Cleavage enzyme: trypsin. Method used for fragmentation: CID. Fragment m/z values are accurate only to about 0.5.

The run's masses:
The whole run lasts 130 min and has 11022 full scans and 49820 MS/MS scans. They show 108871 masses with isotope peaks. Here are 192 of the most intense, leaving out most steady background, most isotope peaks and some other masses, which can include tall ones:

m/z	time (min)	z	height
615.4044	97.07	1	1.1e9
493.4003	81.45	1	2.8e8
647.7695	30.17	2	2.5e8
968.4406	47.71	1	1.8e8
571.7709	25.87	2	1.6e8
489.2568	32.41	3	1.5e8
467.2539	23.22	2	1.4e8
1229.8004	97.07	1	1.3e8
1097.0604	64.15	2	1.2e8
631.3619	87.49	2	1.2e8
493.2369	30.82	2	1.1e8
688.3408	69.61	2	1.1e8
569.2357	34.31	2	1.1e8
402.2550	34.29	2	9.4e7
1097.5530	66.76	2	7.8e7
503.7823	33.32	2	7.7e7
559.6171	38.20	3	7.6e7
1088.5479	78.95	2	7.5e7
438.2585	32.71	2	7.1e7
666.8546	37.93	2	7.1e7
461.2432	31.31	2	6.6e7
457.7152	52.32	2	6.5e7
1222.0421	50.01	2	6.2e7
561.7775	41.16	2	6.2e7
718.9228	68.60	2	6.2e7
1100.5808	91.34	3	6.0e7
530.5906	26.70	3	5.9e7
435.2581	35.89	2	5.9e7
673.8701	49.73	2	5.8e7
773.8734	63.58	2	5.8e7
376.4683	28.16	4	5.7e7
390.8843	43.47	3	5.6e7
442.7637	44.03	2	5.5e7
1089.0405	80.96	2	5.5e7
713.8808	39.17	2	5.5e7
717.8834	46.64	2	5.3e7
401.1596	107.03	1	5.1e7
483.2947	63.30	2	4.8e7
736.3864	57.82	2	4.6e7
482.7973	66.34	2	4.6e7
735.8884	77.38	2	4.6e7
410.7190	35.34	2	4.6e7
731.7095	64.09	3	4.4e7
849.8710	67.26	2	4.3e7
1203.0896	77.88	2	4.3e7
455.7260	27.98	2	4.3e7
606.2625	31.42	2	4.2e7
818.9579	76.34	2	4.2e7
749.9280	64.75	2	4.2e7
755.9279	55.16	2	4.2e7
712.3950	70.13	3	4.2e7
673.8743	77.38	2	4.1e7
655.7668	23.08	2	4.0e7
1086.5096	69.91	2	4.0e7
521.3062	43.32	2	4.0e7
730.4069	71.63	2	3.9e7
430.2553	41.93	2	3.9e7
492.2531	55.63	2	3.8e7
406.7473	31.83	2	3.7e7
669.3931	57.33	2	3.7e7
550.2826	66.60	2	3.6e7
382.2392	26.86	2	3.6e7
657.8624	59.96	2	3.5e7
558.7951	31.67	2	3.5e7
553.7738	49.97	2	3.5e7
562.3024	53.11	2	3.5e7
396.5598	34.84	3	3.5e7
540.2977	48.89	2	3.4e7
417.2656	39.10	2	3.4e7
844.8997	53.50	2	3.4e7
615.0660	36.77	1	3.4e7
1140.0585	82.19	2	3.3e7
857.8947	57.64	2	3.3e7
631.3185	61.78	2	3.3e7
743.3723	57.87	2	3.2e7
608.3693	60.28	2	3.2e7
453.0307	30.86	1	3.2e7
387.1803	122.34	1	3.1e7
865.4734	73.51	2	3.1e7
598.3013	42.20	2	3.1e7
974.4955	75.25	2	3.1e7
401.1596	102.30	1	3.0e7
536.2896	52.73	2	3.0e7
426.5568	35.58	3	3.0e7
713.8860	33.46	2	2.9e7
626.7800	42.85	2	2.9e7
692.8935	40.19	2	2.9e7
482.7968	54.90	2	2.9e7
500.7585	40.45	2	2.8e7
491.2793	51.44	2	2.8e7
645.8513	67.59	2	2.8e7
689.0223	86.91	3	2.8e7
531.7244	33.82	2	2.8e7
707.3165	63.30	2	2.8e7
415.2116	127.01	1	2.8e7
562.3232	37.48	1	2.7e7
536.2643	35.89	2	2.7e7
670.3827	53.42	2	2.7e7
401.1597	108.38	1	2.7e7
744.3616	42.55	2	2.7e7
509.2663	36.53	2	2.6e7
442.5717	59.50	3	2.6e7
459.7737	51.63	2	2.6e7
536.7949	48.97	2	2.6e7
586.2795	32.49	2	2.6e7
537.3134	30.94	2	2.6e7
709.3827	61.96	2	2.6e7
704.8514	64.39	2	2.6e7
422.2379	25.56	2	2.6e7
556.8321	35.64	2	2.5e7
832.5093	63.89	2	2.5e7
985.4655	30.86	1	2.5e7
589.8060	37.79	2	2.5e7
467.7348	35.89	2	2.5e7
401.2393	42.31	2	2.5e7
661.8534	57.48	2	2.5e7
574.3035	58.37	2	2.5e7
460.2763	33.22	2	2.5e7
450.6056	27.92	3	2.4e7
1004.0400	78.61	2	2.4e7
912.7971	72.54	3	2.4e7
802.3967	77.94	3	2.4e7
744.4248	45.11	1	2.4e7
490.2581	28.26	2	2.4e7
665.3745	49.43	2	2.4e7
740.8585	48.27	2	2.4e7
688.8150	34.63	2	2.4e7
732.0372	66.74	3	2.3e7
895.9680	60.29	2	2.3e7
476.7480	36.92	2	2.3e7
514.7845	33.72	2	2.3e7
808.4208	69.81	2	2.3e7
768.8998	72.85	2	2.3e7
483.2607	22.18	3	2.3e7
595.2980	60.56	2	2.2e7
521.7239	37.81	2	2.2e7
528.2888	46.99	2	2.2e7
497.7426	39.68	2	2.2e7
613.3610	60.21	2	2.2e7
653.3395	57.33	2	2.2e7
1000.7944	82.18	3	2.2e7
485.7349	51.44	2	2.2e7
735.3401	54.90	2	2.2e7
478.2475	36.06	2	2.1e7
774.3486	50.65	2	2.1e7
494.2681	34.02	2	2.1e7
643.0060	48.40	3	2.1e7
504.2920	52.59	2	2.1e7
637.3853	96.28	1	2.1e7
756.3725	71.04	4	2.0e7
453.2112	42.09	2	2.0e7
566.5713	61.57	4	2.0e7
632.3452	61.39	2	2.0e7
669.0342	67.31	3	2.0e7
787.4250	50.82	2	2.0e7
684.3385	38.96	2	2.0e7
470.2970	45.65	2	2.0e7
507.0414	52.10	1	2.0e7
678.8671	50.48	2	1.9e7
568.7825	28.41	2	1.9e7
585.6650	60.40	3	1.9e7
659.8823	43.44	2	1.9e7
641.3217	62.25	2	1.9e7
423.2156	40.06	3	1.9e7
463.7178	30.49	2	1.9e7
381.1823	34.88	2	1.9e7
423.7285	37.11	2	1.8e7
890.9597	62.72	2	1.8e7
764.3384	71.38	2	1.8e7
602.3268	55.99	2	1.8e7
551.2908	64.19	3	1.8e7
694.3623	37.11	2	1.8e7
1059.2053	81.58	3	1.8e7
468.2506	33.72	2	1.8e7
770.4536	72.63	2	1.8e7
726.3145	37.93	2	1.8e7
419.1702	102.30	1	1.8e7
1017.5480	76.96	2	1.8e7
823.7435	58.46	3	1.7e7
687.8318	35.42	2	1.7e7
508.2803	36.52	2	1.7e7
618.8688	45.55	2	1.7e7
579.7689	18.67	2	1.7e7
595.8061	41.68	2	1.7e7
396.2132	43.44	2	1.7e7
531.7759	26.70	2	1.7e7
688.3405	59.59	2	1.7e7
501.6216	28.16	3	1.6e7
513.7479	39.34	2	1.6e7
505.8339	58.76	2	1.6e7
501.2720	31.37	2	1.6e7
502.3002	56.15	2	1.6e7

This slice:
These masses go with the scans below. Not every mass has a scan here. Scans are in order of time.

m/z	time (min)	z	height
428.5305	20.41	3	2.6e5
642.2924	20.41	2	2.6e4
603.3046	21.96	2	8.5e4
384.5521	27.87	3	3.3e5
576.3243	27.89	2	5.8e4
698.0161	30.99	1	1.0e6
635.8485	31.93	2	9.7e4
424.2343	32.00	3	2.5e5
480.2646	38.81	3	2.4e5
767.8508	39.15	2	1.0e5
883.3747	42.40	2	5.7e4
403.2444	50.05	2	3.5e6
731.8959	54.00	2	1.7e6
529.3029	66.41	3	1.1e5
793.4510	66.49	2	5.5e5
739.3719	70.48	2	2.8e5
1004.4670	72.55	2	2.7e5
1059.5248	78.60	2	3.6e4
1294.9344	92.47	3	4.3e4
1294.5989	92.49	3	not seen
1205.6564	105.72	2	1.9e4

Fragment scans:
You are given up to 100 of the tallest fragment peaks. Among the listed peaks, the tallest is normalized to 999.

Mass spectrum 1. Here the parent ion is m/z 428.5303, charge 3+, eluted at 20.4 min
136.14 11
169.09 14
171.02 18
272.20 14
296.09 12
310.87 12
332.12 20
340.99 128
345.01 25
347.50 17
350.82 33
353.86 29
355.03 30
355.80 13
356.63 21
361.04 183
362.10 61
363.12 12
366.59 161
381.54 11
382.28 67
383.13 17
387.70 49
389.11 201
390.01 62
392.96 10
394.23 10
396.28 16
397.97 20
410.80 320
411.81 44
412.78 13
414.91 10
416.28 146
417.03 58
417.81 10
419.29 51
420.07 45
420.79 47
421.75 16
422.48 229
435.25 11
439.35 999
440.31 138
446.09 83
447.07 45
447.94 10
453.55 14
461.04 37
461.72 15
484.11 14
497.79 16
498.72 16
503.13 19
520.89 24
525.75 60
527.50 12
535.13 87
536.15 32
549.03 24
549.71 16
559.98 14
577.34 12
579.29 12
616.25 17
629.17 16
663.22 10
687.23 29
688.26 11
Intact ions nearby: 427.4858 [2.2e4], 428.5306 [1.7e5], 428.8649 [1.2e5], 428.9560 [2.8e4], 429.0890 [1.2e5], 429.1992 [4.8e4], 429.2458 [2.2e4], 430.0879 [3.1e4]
Call: EGGYGGGDRYPR, 99%
Peak annotations: 353.86 [y(5)++], 366.59 [y(10)+++], 382.28 [y(6)++], 389.11 [b(4)-H2O+], 390.01 [b(4)-H2O+ 13C], 410.80 [y(7)++], 416.28 [b(9)-H2O++], 422.48 [prec-H2O+++], 439.35 [y(8)++], 446.09 [b(5)-H2O+], 520.89 [y(9)++]

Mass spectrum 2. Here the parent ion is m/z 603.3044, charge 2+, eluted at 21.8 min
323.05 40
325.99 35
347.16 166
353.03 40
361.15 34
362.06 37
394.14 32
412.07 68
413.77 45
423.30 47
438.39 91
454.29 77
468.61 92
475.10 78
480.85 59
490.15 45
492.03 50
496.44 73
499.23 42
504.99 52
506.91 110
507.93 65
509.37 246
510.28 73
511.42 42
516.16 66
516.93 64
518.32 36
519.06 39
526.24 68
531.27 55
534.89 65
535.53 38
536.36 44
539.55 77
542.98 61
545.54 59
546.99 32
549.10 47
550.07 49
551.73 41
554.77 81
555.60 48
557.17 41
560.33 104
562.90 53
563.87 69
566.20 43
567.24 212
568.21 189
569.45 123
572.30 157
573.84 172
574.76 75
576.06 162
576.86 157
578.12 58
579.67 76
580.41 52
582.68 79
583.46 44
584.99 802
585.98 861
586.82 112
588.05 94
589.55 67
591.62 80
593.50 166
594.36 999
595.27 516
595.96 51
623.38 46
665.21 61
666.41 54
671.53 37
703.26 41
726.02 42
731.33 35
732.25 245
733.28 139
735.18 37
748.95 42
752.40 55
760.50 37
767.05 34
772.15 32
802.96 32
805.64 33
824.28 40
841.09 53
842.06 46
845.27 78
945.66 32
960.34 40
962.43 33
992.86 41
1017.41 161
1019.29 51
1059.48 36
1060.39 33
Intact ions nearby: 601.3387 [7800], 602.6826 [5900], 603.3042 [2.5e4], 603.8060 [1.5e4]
Call: STGDLQEQTVK, 98%
Peak annotations: 347.16 [y(3)+], 361.15 [b(4)+], 475.10 [y(4)+], 509.37 [y(9)++], 594.36 [prec-H2O++], 731.33 [b(7)+], 732.25 [y(6)+], 733.28 [y(6)+ 13C], 1017.41 [y(9)+], 1059.48 [b(10)+]

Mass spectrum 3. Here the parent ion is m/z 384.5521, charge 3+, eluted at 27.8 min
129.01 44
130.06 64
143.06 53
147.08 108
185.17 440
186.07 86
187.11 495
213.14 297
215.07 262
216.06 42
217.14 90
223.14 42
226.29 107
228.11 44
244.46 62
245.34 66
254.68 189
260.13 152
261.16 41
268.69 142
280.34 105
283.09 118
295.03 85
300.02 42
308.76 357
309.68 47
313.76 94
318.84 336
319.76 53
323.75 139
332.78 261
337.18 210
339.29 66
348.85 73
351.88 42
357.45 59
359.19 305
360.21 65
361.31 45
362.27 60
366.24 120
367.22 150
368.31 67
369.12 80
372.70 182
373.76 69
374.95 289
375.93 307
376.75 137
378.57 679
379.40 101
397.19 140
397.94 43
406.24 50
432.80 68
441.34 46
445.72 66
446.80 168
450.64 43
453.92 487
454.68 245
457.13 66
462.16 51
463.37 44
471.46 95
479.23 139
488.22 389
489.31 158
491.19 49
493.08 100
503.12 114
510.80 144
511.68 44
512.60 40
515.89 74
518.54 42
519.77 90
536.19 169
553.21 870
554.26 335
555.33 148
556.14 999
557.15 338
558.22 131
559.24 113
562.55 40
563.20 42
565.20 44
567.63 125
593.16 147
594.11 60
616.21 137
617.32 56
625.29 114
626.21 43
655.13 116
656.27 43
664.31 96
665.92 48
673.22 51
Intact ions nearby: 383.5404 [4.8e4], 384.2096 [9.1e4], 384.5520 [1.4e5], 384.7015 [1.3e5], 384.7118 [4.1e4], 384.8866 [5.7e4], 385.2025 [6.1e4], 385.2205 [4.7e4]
Call: VHELGGAEVLK, 99%
Peak annotations: 147.08 [y(1)+], 260.13 [y(2)+], 268.69 [b(5)++], 280.34 [y(5)++], 308.76 [y(6)++], 332.78 [b(7)++], 337.18 [y(7)++], 359.19 [y(3)+], 360.21 [y(3)+ 13C], 366.24 [b(3)+], 378.57 [prec-H2O+++], 397.19 [b(8)++], 446.80 [b(9)++], 479.23 [b(4)+], 488.22 [y(4)+], 489.31 [y(4)+ 13C], 503.12 [b(10)++], 536.19 [b(5)+], 593.16 [b(6)+], 594.11 [b(6)+ 13C], 616.21 [y(6)+], 617.32 [y(6)+ 13C], 664.31 [b(7)+]

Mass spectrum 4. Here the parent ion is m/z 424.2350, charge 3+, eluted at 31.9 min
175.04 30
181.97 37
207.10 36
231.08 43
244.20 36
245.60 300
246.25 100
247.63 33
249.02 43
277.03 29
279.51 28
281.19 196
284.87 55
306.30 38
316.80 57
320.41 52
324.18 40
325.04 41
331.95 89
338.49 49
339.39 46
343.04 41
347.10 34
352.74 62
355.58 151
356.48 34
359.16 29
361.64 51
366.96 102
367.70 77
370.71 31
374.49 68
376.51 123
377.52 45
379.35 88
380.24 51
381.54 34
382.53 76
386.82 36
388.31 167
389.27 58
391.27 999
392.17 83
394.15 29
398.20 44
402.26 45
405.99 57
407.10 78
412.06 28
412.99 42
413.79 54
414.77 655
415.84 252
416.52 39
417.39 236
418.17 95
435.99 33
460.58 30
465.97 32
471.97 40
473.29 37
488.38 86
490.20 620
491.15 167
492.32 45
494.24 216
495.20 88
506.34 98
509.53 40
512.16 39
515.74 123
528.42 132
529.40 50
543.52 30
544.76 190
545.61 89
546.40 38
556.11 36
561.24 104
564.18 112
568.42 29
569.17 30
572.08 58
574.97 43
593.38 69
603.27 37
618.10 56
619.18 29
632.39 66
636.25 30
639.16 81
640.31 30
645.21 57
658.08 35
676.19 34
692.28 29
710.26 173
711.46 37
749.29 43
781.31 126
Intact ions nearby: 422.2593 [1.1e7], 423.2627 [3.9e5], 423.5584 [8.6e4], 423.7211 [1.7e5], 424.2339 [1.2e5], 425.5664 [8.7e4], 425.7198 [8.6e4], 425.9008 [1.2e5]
Call: KNLDPAAAPFAR, 99%
Peak annotations: 175.04 [y(1)+], 245.60 [y(4)++], 281.19 [y(5)++], 355.58 [b(7)++], 391.27 [b(8)++], 490.20 [y(4)+], 491.15 [y(4)+ 13C], 561.24 [y(5)+], 639.16 [b(6)+], 640.31 [b(6)+ 13C], 710.26 [b(7)+], 781.31 [b(8)+]

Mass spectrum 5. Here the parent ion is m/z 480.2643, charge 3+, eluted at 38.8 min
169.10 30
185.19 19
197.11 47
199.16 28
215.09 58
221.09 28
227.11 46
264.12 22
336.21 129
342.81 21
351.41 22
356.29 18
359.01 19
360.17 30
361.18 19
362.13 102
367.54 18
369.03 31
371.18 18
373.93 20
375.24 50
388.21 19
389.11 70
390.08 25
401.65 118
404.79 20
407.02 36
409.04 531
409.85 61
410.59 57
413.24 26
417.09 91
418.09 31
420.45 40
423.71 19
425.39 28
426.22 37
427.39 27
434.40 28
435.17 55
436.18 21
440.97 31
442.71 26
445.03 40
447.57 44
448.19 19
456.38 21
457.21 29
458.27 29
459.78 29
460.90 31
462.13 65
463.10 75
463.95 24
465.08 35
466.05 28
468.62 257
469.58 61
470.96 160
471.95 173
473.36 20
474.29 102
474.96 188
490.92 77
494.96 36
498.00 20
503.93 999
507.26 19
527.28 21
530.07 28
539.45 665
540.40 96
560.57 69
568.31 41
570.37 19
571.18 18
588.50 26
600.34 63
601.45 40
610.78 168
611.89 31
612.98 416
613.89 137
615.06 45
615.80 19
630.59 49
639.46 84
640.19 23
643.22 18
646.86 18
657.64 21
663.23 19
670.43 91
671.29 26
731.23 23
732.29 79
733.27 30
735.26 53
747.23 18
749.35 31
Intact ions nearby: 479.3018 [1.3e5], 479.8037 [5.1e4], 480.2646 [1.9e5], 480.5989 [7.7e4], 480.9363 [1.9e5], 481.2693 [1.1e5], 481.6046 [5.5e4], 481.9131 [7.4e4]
Call: VDFPSRPLTGPPR, 99%
Peak annotations: 215.09 [b(2)+], 362.13 [b(3)+], 409.04 [y(11)+++], 426.22 [y(4)+], 474.29 [prec-H2O+++], 539.45 [y(10)++], 612.98 [y(11)++], 670.43 [y(12)++]

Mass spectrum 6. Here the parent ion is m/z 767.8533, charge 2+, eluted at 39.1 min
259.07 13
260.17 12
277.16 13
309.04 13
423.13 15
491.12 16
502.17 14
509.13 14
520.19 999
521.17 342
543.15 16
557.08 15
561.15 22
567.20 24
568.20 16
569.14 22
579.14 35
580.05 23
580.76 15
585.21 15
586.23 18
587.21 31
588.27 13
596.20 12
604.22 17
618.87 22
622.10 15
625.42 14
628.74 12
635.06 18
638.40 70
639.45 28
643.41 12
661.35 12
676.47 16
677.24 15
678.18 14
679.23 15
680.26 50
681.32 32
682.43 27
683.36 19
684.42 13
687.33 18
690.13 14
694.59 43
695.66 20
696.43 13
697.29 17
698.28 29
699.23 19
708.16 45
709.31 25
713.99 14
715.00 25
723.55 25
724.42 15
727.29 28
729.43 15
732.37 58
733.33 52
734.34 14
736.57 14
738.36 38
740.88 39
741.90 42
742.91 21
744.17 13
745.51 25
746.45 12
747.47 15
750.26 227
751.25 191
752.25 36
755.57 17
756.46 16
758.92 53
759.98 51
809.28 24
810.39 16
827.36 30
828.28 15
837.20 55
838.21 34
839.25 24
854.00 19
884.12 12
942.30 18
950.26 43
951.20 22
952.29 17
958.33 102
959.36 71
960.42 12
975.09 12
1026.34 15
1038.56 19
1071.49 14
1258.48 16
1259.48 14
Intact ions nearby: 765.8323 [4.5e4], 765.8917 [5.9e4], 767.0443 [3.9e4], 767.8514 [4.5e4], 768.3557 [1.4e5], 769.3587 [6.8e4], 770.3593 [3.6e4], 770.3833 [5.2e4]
Call: EKVEVIEGGDAMEE, 90%
Peak annotations: 520.19 [b(10)-H2O++ or b(10)-NH3++], 567.20 [b(5)-H2O+], 680.26 [b(6)-H2O+], 698.28 [b(6)+], 708.16 [y(7)+], 709.31 [y(7)+ 13C], 758.92 [prec-H2O++], 809.28 [b(7)-H2O+], 827.36 [b(7)+], 828.28 [b(7)+ 13C], 837.20 [y(8)+], 838.21 [y(8)+ 13C], 950.26 [y(9)+], 951.20 [y(9)+ 13C]

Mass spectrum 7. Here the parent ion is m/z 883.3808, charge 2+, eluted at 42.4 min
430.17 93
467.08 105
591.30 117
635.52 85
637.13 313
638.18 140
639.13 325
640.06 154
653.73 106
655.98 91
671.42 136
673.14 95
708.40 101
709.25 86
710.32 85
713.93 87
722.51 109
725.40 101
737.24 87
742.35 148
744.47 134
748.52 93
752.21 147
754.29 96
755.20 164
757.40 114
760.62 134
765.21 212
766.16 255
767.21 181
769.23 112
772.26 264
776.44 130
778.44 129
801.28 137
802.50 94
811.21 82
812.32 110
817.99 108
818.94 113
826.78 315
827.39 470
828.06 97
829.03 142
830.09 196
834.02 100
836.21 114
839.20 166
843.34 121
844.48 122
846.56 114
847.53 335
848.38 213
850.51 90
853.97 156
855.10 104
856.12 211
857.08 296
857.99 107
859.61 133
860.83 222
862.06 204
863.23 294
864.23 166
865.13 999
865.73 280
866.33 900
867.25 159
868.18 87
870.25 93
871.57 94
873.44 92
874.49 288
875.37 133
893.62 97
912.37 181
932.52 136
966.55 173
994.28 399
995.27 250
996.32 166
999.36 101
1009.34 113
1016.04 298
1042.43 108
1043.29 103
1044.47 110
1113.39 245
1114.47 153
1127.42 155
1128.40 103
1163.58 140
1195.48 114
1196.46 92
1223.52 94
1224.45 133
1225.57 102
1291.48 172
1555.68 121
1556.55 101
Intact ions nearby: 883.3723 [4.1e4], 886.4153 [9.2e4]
Call: AC[+57.0215]ENPTVIEIGDC[+57.0215]C[+57.0215]K, 99%
Peak annotations: 467.08 [y(3)+], 639.13 [y(5)+], 640.06 [y(5)+ 13C], 673.14 [b(6)+], 752.21 [y(6)+], 754.29 [b(7)-H2O+], 755.20 [b(7)-NH3+], 772.26 [b(7)+], 847.53 [y(14)++], 874.49 [prec-H2O++], 994.28 [y(8)+], 995.27 [y(8)+ 13C], 1127.42 [b(10)+], 1128.40 [b(10)+ 13C], 1291.48 [y(11)+]

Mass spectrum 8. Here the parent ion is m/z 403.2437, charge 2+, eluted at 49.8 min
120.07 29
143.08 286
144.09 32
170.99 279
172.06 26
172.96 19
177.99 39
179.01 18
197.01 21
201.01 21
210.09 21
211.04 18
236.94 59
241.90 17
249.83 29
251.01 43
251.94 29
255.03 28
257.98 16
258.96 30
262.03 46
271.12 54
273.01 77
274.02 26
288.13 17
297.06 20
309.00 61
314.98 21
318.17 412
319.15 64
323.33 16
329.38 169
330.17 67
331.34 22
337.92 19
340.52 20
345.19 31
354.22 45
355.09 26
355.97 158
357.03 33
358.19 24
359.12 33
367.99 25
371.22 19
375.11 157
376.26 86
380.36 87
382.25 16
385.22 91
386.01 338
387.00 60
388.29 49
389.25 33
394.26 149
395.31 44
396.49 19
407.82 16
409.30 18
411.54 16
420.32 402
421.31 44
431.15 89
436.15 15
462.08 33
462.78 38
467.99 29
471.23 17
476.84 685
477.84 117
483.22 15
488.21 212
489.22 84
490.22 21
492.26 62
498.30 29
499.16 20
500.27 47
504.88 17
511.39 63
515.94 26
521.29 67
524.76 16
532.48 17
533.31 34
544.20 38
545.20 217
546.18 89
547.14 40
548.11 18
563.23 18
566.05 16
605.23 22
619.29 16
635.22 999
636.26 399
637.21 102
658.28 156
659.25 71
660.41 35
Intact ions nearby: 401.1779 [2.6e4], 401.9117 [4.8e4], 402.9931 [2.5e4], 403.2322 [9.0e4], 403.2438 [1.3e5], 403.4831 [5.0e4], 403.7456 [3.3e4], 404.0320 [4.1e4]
Call: GLFIIDK, 50%; alternatively another sequence or form, 50%
Peak annotations: 120.07 [immonium F], 143.08 [a(2)+], 170.99 [b(2)+], 262.03 [y(2)+], 318.17 [b(3)+ or y(5)++], 375.11 [y(3)+], 394.26 [prec-H2O++], 431.15 [b(4)+], 488.21 [y(4)+], 489.22 [y(4)+ 13C], 544.20 [b(5)+], 635.22 [y(5)+], 636.26 [y(5)+ 13C]

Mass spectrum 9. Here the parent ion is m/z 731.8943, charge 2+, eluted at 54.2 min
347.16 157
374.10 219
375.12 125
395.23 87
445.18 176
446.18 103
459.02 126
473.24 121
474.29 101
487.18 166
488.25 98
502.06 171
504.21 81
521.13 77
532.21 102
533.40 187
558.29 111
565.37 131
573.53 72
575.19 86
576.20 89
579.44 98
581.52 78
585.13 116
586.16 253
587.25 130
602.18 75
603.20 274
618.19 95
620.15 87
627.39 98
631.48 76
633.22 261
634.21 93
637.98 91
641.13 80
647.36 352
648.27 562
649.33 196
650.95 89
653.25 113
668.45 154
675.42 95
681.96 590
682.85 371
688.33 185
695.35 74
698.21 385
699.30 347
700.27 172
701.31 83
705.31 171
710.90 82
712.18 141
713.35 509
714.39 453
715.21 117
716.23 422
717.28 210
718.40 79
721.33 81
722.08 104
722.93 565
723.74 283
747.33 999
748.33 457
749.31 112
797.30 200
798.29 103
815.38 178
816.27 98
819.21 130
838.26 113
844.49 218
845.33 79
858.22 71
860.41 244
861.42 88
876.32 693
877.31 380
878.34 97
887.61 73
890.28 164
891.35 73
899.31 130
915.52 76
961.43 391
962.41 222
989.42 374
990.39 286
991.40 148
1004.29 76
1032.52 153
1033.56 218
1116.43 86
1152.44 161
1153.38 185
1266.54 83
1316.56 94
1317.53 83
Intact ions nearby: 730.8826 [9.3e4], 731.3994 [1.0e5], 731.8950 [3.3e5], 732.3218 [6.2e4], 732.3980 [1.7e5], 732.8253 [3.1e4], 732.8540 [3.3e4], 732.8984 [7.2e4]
Call: GPEFATIVN[+0.9840]SVTVK, 98%
Peak annotations: 347.16 [y(3)+], 374.10 [y(7)++], 446.18 [y(4)+], 502.06 [b(5)+], 533.40 [y(5)+], 575.19 [a(6)+], 585.13 [b(6)-H2O+], 603.20 [b(6)+], 648.27 [y(6)+], 649.33 [y(6)+ 13C], 716.23 [b(7)+], 717.28 [b(7)+ 13C], 722.93 [prec-H2O++], 747.33 [y(7)+], 748.33 [y(7)+ 13C], 797.30 [b(8)-H2O+], 798.29 [b(8)-H2O+ 13C], 815.38 [b(8)+], 816.27 [b(8)+ 13C], 860.41 [y(8)+], 861.42 [y(8)+ 13C], 961.43 [y(9)+], 962.41 [y(9)+ 13C], 1032.52 [y(10)+], 1116.43 [b(11)+], 1316.56 [b(13)+], 1317.53 [b(13)+ 13C]

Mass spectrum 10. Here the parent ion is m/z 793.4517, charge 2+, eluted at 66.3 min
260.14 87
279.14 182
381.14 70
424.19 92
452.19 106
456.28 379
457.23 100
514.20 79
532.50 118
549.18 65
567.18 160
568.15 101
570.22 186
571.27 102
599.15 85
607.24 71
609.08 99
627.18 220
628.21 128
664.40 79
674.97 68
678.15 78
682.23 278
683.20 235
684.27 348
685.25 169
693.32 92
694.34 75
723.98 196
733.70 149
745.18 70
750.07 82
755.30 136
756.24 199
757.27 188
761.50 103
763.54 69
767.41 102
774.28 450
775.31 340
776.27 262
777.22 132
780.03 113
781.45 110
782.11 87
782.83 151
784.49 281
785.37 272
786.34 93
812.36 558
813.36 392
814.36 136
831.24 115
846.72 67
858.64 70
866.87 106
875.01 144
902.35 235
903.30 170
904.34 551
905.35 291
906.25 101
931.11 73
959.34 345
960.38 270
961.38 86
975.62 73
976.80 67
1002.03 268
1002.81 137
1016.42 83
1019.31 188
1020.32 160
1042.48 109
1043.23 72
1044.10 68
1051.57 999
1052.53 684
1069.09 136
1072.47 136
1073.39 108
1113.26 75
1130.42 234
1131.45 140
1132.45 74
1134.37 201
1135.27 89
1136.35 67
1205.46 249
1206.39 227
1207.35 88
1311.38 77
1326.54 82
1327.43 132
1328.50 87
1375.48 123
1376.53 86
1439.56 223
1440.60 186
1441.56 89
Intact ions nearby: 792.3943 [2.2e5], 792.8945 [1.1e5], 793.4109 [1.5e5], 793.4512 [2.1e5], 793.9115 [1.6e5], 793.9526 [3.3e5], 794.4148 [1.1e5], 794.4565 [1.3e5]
Call: VTAELLFGANNPVLK, 99%
Peak annotations: 260.14 [y(2)+], 456.28 [y(4)+], 457.23 [y(4)+ 13C], 514.20 [b(5)+], 570.22 [y(5)+], 599.15 [a(6)+], 627.18 [b(6)+], 684.27 [y(6)+], 685.25 [y(6)+ 13C], 693.32 [y(13)++], 755.30 [y(7)+], 756.24 [b(7)-H2O+], 774.28 [b(7)+], 784.49 [prec-H2O++], 812.36 [y(8)+], 831.24 [b(8)+], 902.35 [b(9)+], 903.30 [b(9)+ 13C], 959.34 [y(9)+], 960.38 [y(9)+ 13C], 1016.42 [b(10)+], 1072.47 [y(10)+], 1073.39 [y(10)+ 13C], 1130.42 [b(11)+], 1131.45 [b(11)+ 13C], 1326.54 [b(13)+], 1439.56 [b(14)+], 1440.60 [b(14)+ 13C]

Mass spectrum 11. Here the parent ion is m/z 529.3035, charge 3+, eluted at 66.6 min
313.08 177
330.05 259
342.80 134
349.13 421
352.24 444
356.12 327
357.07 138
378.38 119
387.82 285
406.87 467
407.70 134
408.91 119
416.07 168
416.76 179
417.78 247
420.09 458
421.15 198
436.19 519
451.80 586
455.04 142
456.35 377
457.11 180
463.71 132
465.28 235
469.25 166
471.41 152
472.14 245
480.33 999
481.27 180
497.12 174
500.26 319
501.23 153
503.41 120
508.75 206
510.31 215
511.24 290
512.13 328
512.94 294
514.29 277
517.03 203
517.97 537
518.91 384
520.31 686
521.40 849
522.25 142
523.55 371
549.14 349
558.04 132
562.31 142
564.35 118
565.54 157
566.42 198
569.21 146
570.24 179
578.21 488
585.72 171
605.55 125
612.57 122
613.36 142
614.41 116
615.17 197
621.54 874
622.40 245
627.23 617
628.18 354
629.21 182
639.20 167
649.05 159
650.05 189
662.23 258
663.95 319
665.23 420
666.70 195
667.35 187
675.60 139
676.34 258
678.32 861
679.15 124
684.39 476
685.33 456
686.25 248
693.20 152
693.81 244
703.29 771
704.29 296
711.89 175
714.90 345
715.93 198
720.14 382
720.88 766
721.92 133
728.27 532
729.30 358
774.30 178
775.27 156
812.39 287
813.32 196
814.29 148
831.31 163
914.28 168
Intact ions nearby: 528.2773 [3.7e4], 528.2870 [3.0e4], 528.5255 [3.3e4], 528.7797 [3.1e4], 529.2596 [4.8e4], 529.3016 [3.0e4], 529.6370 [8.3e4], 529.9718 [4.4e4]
The same neutral mass as scan 10, at another charge and at about the same time. Recurring here: that scan's b(5)+, b(6)+, b(7)+, b(8)+, y(4)+, y(5)+, y(6)+ and y(8)+.
Call: VTAELLFGANNPVLK, 99%
Peak annotations: 378.38 [y(7)++], 387.82 [b(7)++], 406.87 [y(8)++], 451.80 [b(9)++], 456.35 [y(4)+], 480.33 [y(9)++], 508.75 [b(10)++], 514.29 [b(5)+], 523.55 [prec-H2O+++], 570.24 [y(5)+], 627.23 [b(6)+], 663.95 [b(13)++], 684.39 [y(6)+], 720.88 [b(14)++], 774.30 [b(7)+], 812.39 [y(8)+], 831.31 [b(8)+]

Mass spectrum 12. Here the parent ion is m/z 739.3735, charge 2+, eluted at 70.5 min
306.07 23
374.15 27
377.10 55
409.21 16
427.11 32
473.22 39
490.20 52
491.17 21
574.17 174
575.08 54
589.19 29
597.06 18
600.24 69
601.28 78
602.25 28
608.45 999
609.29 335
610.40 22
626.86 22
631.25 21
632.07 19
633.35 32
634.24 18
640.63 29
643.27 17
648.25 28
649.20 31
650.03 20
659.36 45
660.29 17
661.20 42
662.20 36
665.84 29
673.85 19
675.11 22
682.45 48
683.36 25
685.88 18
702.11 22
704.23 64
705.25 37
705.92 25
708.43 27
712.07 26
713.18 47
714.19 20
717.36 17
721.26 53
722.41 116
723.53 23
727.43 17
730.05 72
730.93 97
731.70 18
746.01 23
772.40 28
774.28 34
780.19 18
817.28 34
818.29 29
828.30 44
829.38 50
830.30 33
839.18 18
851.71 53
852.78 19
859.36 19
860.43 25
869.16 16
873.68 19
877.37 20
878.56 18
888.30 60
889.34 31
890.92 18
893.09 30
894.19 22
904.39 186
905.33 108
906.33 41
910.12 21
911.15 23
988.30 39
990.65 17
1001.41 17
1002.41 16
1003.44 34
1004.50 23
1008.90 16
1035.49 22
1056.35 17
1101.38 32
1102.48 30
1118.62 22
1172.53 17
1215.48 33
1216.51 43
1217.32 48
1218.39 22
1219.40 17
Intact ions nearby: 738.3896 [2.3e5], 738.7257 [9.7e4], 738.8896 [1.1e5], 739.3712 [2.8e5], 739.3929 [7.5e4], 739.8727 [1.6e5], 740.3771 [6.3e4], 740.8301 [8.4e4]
Call: FDPDVSLDVIAMR, 99%
Peak annotations: 306.07 [y(2)+], 377.10 [y(3)+], 473.22 [y(4)-NH3+], 490.20 [y(4)+], 491.17 [y(4)+ 13C], 574.17 [b(5)+], 575.08 [b(5)+ 13C], 589.19 [y(5)+], 608.45 [y(11)++], 661.20 [b(6)+], 704.23 [y(6)+], 705.25 [y(6)+ 13C], 774.28 [b(7)+], 817.28 [y(7)+], 889.34 [b(8)+], 904.39 [y(8)+], 905.33 [y(8)+ 13C], 988.30 [b(9)+], 1003.44 [y(9)+], 1004.50 [y(9)+ 13C], 1101.38 [b(10)+], 1172.53 [b(11)+], 1215.48 [y(11)+]

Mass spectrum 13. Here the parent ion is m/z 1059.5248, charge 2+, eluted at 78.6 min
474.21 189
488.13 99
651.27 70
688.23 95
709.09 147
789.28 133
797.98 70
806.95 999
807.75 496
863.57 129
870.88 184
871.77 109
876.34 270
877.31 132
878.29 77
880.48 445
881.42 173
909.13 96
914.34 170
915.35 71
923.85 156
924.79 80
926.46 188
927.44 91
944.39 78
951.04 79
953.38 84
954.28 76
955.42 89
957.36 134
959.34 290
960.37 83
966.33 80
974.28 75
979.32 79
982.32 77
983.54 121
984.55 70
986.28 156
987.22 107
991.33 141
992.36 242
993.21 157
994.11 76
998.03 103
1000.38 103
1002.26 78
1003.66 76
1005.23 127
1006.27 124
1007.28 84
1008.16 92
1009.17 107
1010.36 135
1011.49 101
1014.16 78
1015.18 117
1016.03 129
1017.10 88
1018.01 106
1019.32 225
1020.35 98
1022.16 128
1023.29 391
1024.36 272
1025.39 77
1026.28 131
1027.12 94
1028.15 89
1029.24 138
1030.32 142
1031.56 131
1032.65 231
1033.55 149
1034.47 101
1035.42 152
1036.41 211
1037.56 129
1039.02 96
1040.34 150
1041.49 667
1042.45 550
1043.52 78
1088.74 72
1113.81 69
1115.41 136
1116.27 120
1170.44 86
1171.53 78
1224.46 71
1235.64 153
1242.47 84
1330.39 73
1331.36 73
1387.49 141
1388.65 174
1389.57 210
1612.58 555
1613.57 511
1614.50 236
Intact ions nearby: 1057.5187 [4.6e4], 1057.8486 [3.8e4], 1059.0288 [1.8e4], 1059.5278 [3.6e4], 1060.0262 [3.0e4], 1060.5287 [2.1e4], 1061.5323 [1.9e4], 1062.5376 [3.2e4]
Call: SLASFPQGC[+57.0215]FFSTTIGELR, 99%
Peak annotations: 474.21 [y(4)+], 488.13 [b(5)-H2O+], 688.23 [y(6)+], 789.28 [y(7)+], 806.95 [y(14)++], 876.34 [y(8)+], 877.31 [y(8)+ 13C], 880.48 [y(15)++], 923.85 [y(16)++], 959.34 [y(17)++], 1016.03 [y(18)++], 1023.29 [y(9)+], 1024.36 [y(9)+ 13C], 1170.44 [y(10)+], 1171.53 [y(10)+ 13C], 1224.46 [b(11)-H2O+], 1242.47 [b(11)+], 1330.39 [y(11)+], 1331.36 [y(11)+ 13C], 1387.49 [y(12)+], 1612.58 [y(14)+], 1613.57 [y(14)+ 13C]

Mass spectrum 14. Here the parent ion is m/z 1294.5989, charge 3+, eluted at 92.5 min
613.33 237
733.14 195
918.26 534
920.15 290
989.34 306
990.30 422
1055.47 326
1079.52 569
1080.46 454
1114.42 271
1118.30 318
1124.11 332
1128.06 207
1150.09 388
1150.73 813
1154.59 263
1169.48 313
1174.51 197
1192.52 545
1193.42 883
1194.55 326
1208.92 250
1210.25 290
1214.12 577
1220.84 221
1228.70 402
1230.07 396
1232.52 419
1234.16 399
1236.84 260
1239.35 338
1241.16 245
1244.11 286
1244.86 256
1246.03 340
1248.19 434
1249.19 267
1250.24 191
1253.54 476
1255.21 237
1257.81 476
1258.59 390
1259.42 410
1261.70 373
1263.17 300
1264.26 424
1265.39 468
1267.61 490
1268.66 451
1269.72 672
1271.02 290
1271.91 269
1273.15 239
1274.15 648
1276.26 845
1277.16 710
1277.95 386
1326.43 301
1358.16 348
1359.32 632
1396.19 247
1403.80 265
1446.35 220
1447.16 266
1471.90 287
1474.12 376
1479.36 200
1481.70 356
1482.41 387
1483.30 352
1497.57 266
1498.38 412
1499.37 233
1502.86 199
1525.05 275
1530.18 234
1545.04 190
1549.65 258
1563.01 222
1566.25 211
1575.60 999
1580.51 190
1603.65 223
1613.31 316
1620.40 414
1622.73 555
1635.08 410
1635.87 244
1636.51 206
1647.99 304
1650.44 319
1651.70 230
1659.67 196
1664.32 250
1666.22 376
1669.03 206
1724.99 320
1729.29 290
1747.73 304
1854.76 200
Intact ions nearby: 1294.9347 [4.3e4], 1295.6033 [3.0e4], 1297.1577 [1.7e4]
Call: EWVQDYVNHYYPEPSLVESDAELQAWWEEIR selected as M+1, 45%; alternatively EWVQDYVN[+0.9840]HYYPEPSLVESDAELQAWWEEIR, 15%; alternatively another sequence or form, 40%
The extra dalton could be deamidation or an isotope peak.
Peak annotations for the first candidate: 918.26 [y(6)+], 989.34 [y(7)+], 1079.52 [y(18)++], 1192.52 [y(20)++], 1261.70 [b(21)++], 1274.15 [y(21)++], 1326.43 [b(22)++], 1482.41 [b(25)++], 1497.57 [b(11)+], 1566.25 [b(26)-H2O++], 1575.60 [b(26)++]

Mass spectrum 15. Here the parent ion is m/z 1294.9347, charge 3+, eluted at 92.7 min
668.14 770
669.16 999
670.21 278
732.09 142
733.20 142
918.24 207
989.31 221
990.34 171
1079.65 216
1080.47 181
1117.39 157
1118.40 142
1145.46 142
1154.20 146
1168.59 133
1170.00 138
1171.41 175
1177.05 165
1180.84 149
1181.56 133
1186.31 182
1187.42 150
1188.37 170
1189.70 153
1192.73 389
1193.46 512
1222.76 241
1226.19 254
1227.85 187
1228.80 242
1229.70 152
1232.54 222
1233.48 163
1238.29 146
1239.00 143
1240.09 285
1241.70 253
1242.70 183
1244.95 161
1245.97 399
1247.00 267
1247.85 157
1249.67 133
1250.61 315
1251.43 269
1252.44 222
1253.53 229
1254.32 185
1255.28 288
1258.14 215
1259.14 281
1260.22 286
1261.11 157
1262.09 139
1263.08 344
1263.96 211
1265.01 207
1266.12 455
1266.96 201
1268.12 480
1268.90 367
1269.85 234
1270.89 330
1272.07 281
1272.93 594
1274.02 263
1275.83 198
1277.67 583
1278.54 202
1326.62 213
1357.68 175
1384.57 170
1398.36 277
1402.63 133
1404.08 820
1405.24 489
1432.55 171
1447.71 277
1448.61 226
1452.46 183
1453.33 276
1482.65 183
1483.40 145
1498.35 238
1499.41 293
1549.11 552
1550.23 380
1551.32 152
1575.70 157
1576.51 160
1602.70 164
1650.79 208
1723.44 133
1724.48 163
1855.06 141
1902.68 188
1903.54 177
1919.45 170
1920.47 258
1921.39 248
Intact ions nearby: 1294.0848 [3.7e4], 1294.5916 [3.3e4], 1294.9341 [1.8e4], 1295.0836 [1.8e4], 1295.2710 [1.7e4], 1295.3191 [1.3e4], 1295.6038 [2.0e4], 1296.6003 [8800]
Call: EWVQDYVNHYYPEPSLVESDAELQAWWEEIR selected as M+2, 30%; alternatively EWVQDYVN[+0.9840]HYYPEPSLVESDAELQAWWEEIR selected as M+1, 10%; alternatively another sequence or form, 60%
The extra dalton could be deamidation or an isotope peak.
Peak annotations for the first candidate: 668.14 [b(10)++], 989.31 [y(7)+], 990.34 [y(7)+ 13C], 1079.65 [y(18)++], 1117.39 [y(8)+], 1168.59 [b(19)++], 1171.41 [b(9)+], 1192.73 [y(20)++], 1226.19 [b(20)++]

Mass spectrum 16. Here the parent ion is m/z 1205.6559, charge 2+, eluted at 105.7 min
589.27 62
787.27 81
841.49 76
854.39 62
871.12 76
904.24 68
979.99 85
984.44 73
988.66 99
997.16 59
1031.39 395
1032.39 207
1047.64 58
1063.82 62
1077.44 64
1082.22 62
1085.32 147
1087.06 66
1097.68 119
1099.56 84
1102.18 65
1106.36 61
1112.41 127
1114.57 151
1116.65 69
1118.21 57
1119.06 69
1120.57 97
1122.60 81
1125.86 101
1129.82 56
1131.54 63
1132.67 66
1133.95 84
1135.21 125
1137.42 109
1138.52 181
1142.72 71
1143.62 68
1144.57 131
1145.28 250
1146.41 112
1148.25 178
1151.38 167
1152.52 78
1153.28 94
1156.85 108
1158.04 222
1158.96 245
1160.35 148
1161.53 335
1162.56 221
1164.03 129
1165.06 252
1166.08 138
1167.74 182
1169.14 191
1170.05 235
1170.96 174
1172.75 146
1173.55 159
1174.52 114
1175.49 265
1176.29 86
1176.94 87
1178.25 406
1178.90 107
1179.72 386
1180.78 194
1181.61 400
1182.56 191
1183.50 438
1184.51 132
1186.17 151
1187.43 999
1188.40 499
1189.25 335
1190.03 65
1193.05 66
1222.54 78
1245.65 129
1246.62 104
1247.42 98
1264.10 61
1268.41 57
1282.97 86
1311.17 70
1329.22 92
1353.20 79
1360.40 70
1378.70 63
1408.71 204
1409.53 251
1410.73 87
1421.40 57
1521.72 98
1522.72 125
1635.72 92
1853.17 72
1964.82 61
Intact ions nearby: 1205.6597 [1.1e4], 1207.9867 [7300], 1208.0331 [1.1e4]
Call: SPLSFNEIIYTLPMLTILTDK selected as M+1, 70%; alternatively another sequence or form, 30%
Peak annotations: 589.27 [y(5)+], 984.44 [b(9)-NH3+], 1031.39 [y(9)+], 1032.39 [y(9)+ 13C], 1047.64 [y(18)-H2O++], 1144.57 [y(10)+], 1161.53 [y(20)++], 1245.65 [y(11)+], 1246.62 [y(11)+ 13C], 1378.70 [b(12)+], 1408.71 [y(12)+], 1521.72 [y(13)+]

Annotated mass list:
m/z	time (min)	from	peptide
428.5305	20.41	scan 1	EGGYGGGDRYPR
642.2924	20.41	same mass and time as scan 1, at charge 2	EGGYGGGDRYPR
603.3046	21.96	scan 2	STGDLQEQTVK
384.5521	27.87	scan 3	VHELGGAEVLK
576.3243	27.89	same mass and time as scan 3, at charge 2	VHELGGAEVLK
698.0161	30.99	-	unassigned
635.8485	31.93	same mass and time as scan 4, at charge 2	KNLDPAAAPFAR
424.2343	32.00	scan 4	KNLDPAAAPFAR
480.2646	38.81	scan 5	VDFPSRPLTGPPR
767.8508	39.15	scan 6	EKVEVIEGGDAMEE
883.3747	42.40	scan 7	AC[+57.0215]ENPTVIEIGDC[+57.0215]C[+57.0215]K
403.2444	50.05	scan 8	GLFIIDK (uncertain)
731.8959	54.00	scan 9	GPEFATIVN[+0.9840]SVTVK
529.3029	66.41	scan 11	VTAELLFGANNPVLK
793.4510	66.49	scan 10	VTAELLFGANNPVLK
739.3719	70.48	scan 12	FDPDVSLDVIAMR
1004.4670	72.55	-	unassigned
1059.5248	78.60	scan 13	SLASFPQGC[+57.0215]FFSTTIGELR
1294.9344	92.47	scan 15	EWVQDYVNHYYPEPSLVESDAELQAWWEEIR selected as M+2 (only a guess)
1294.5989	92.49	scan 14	EWVQDYVNHYYPEPSLVESDAELQAWWEEIR selected as M+1 (only a guess)
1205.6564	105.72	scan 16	SPLSFNEIIYTLPMLTILTDK selected as M+1 (uncertain)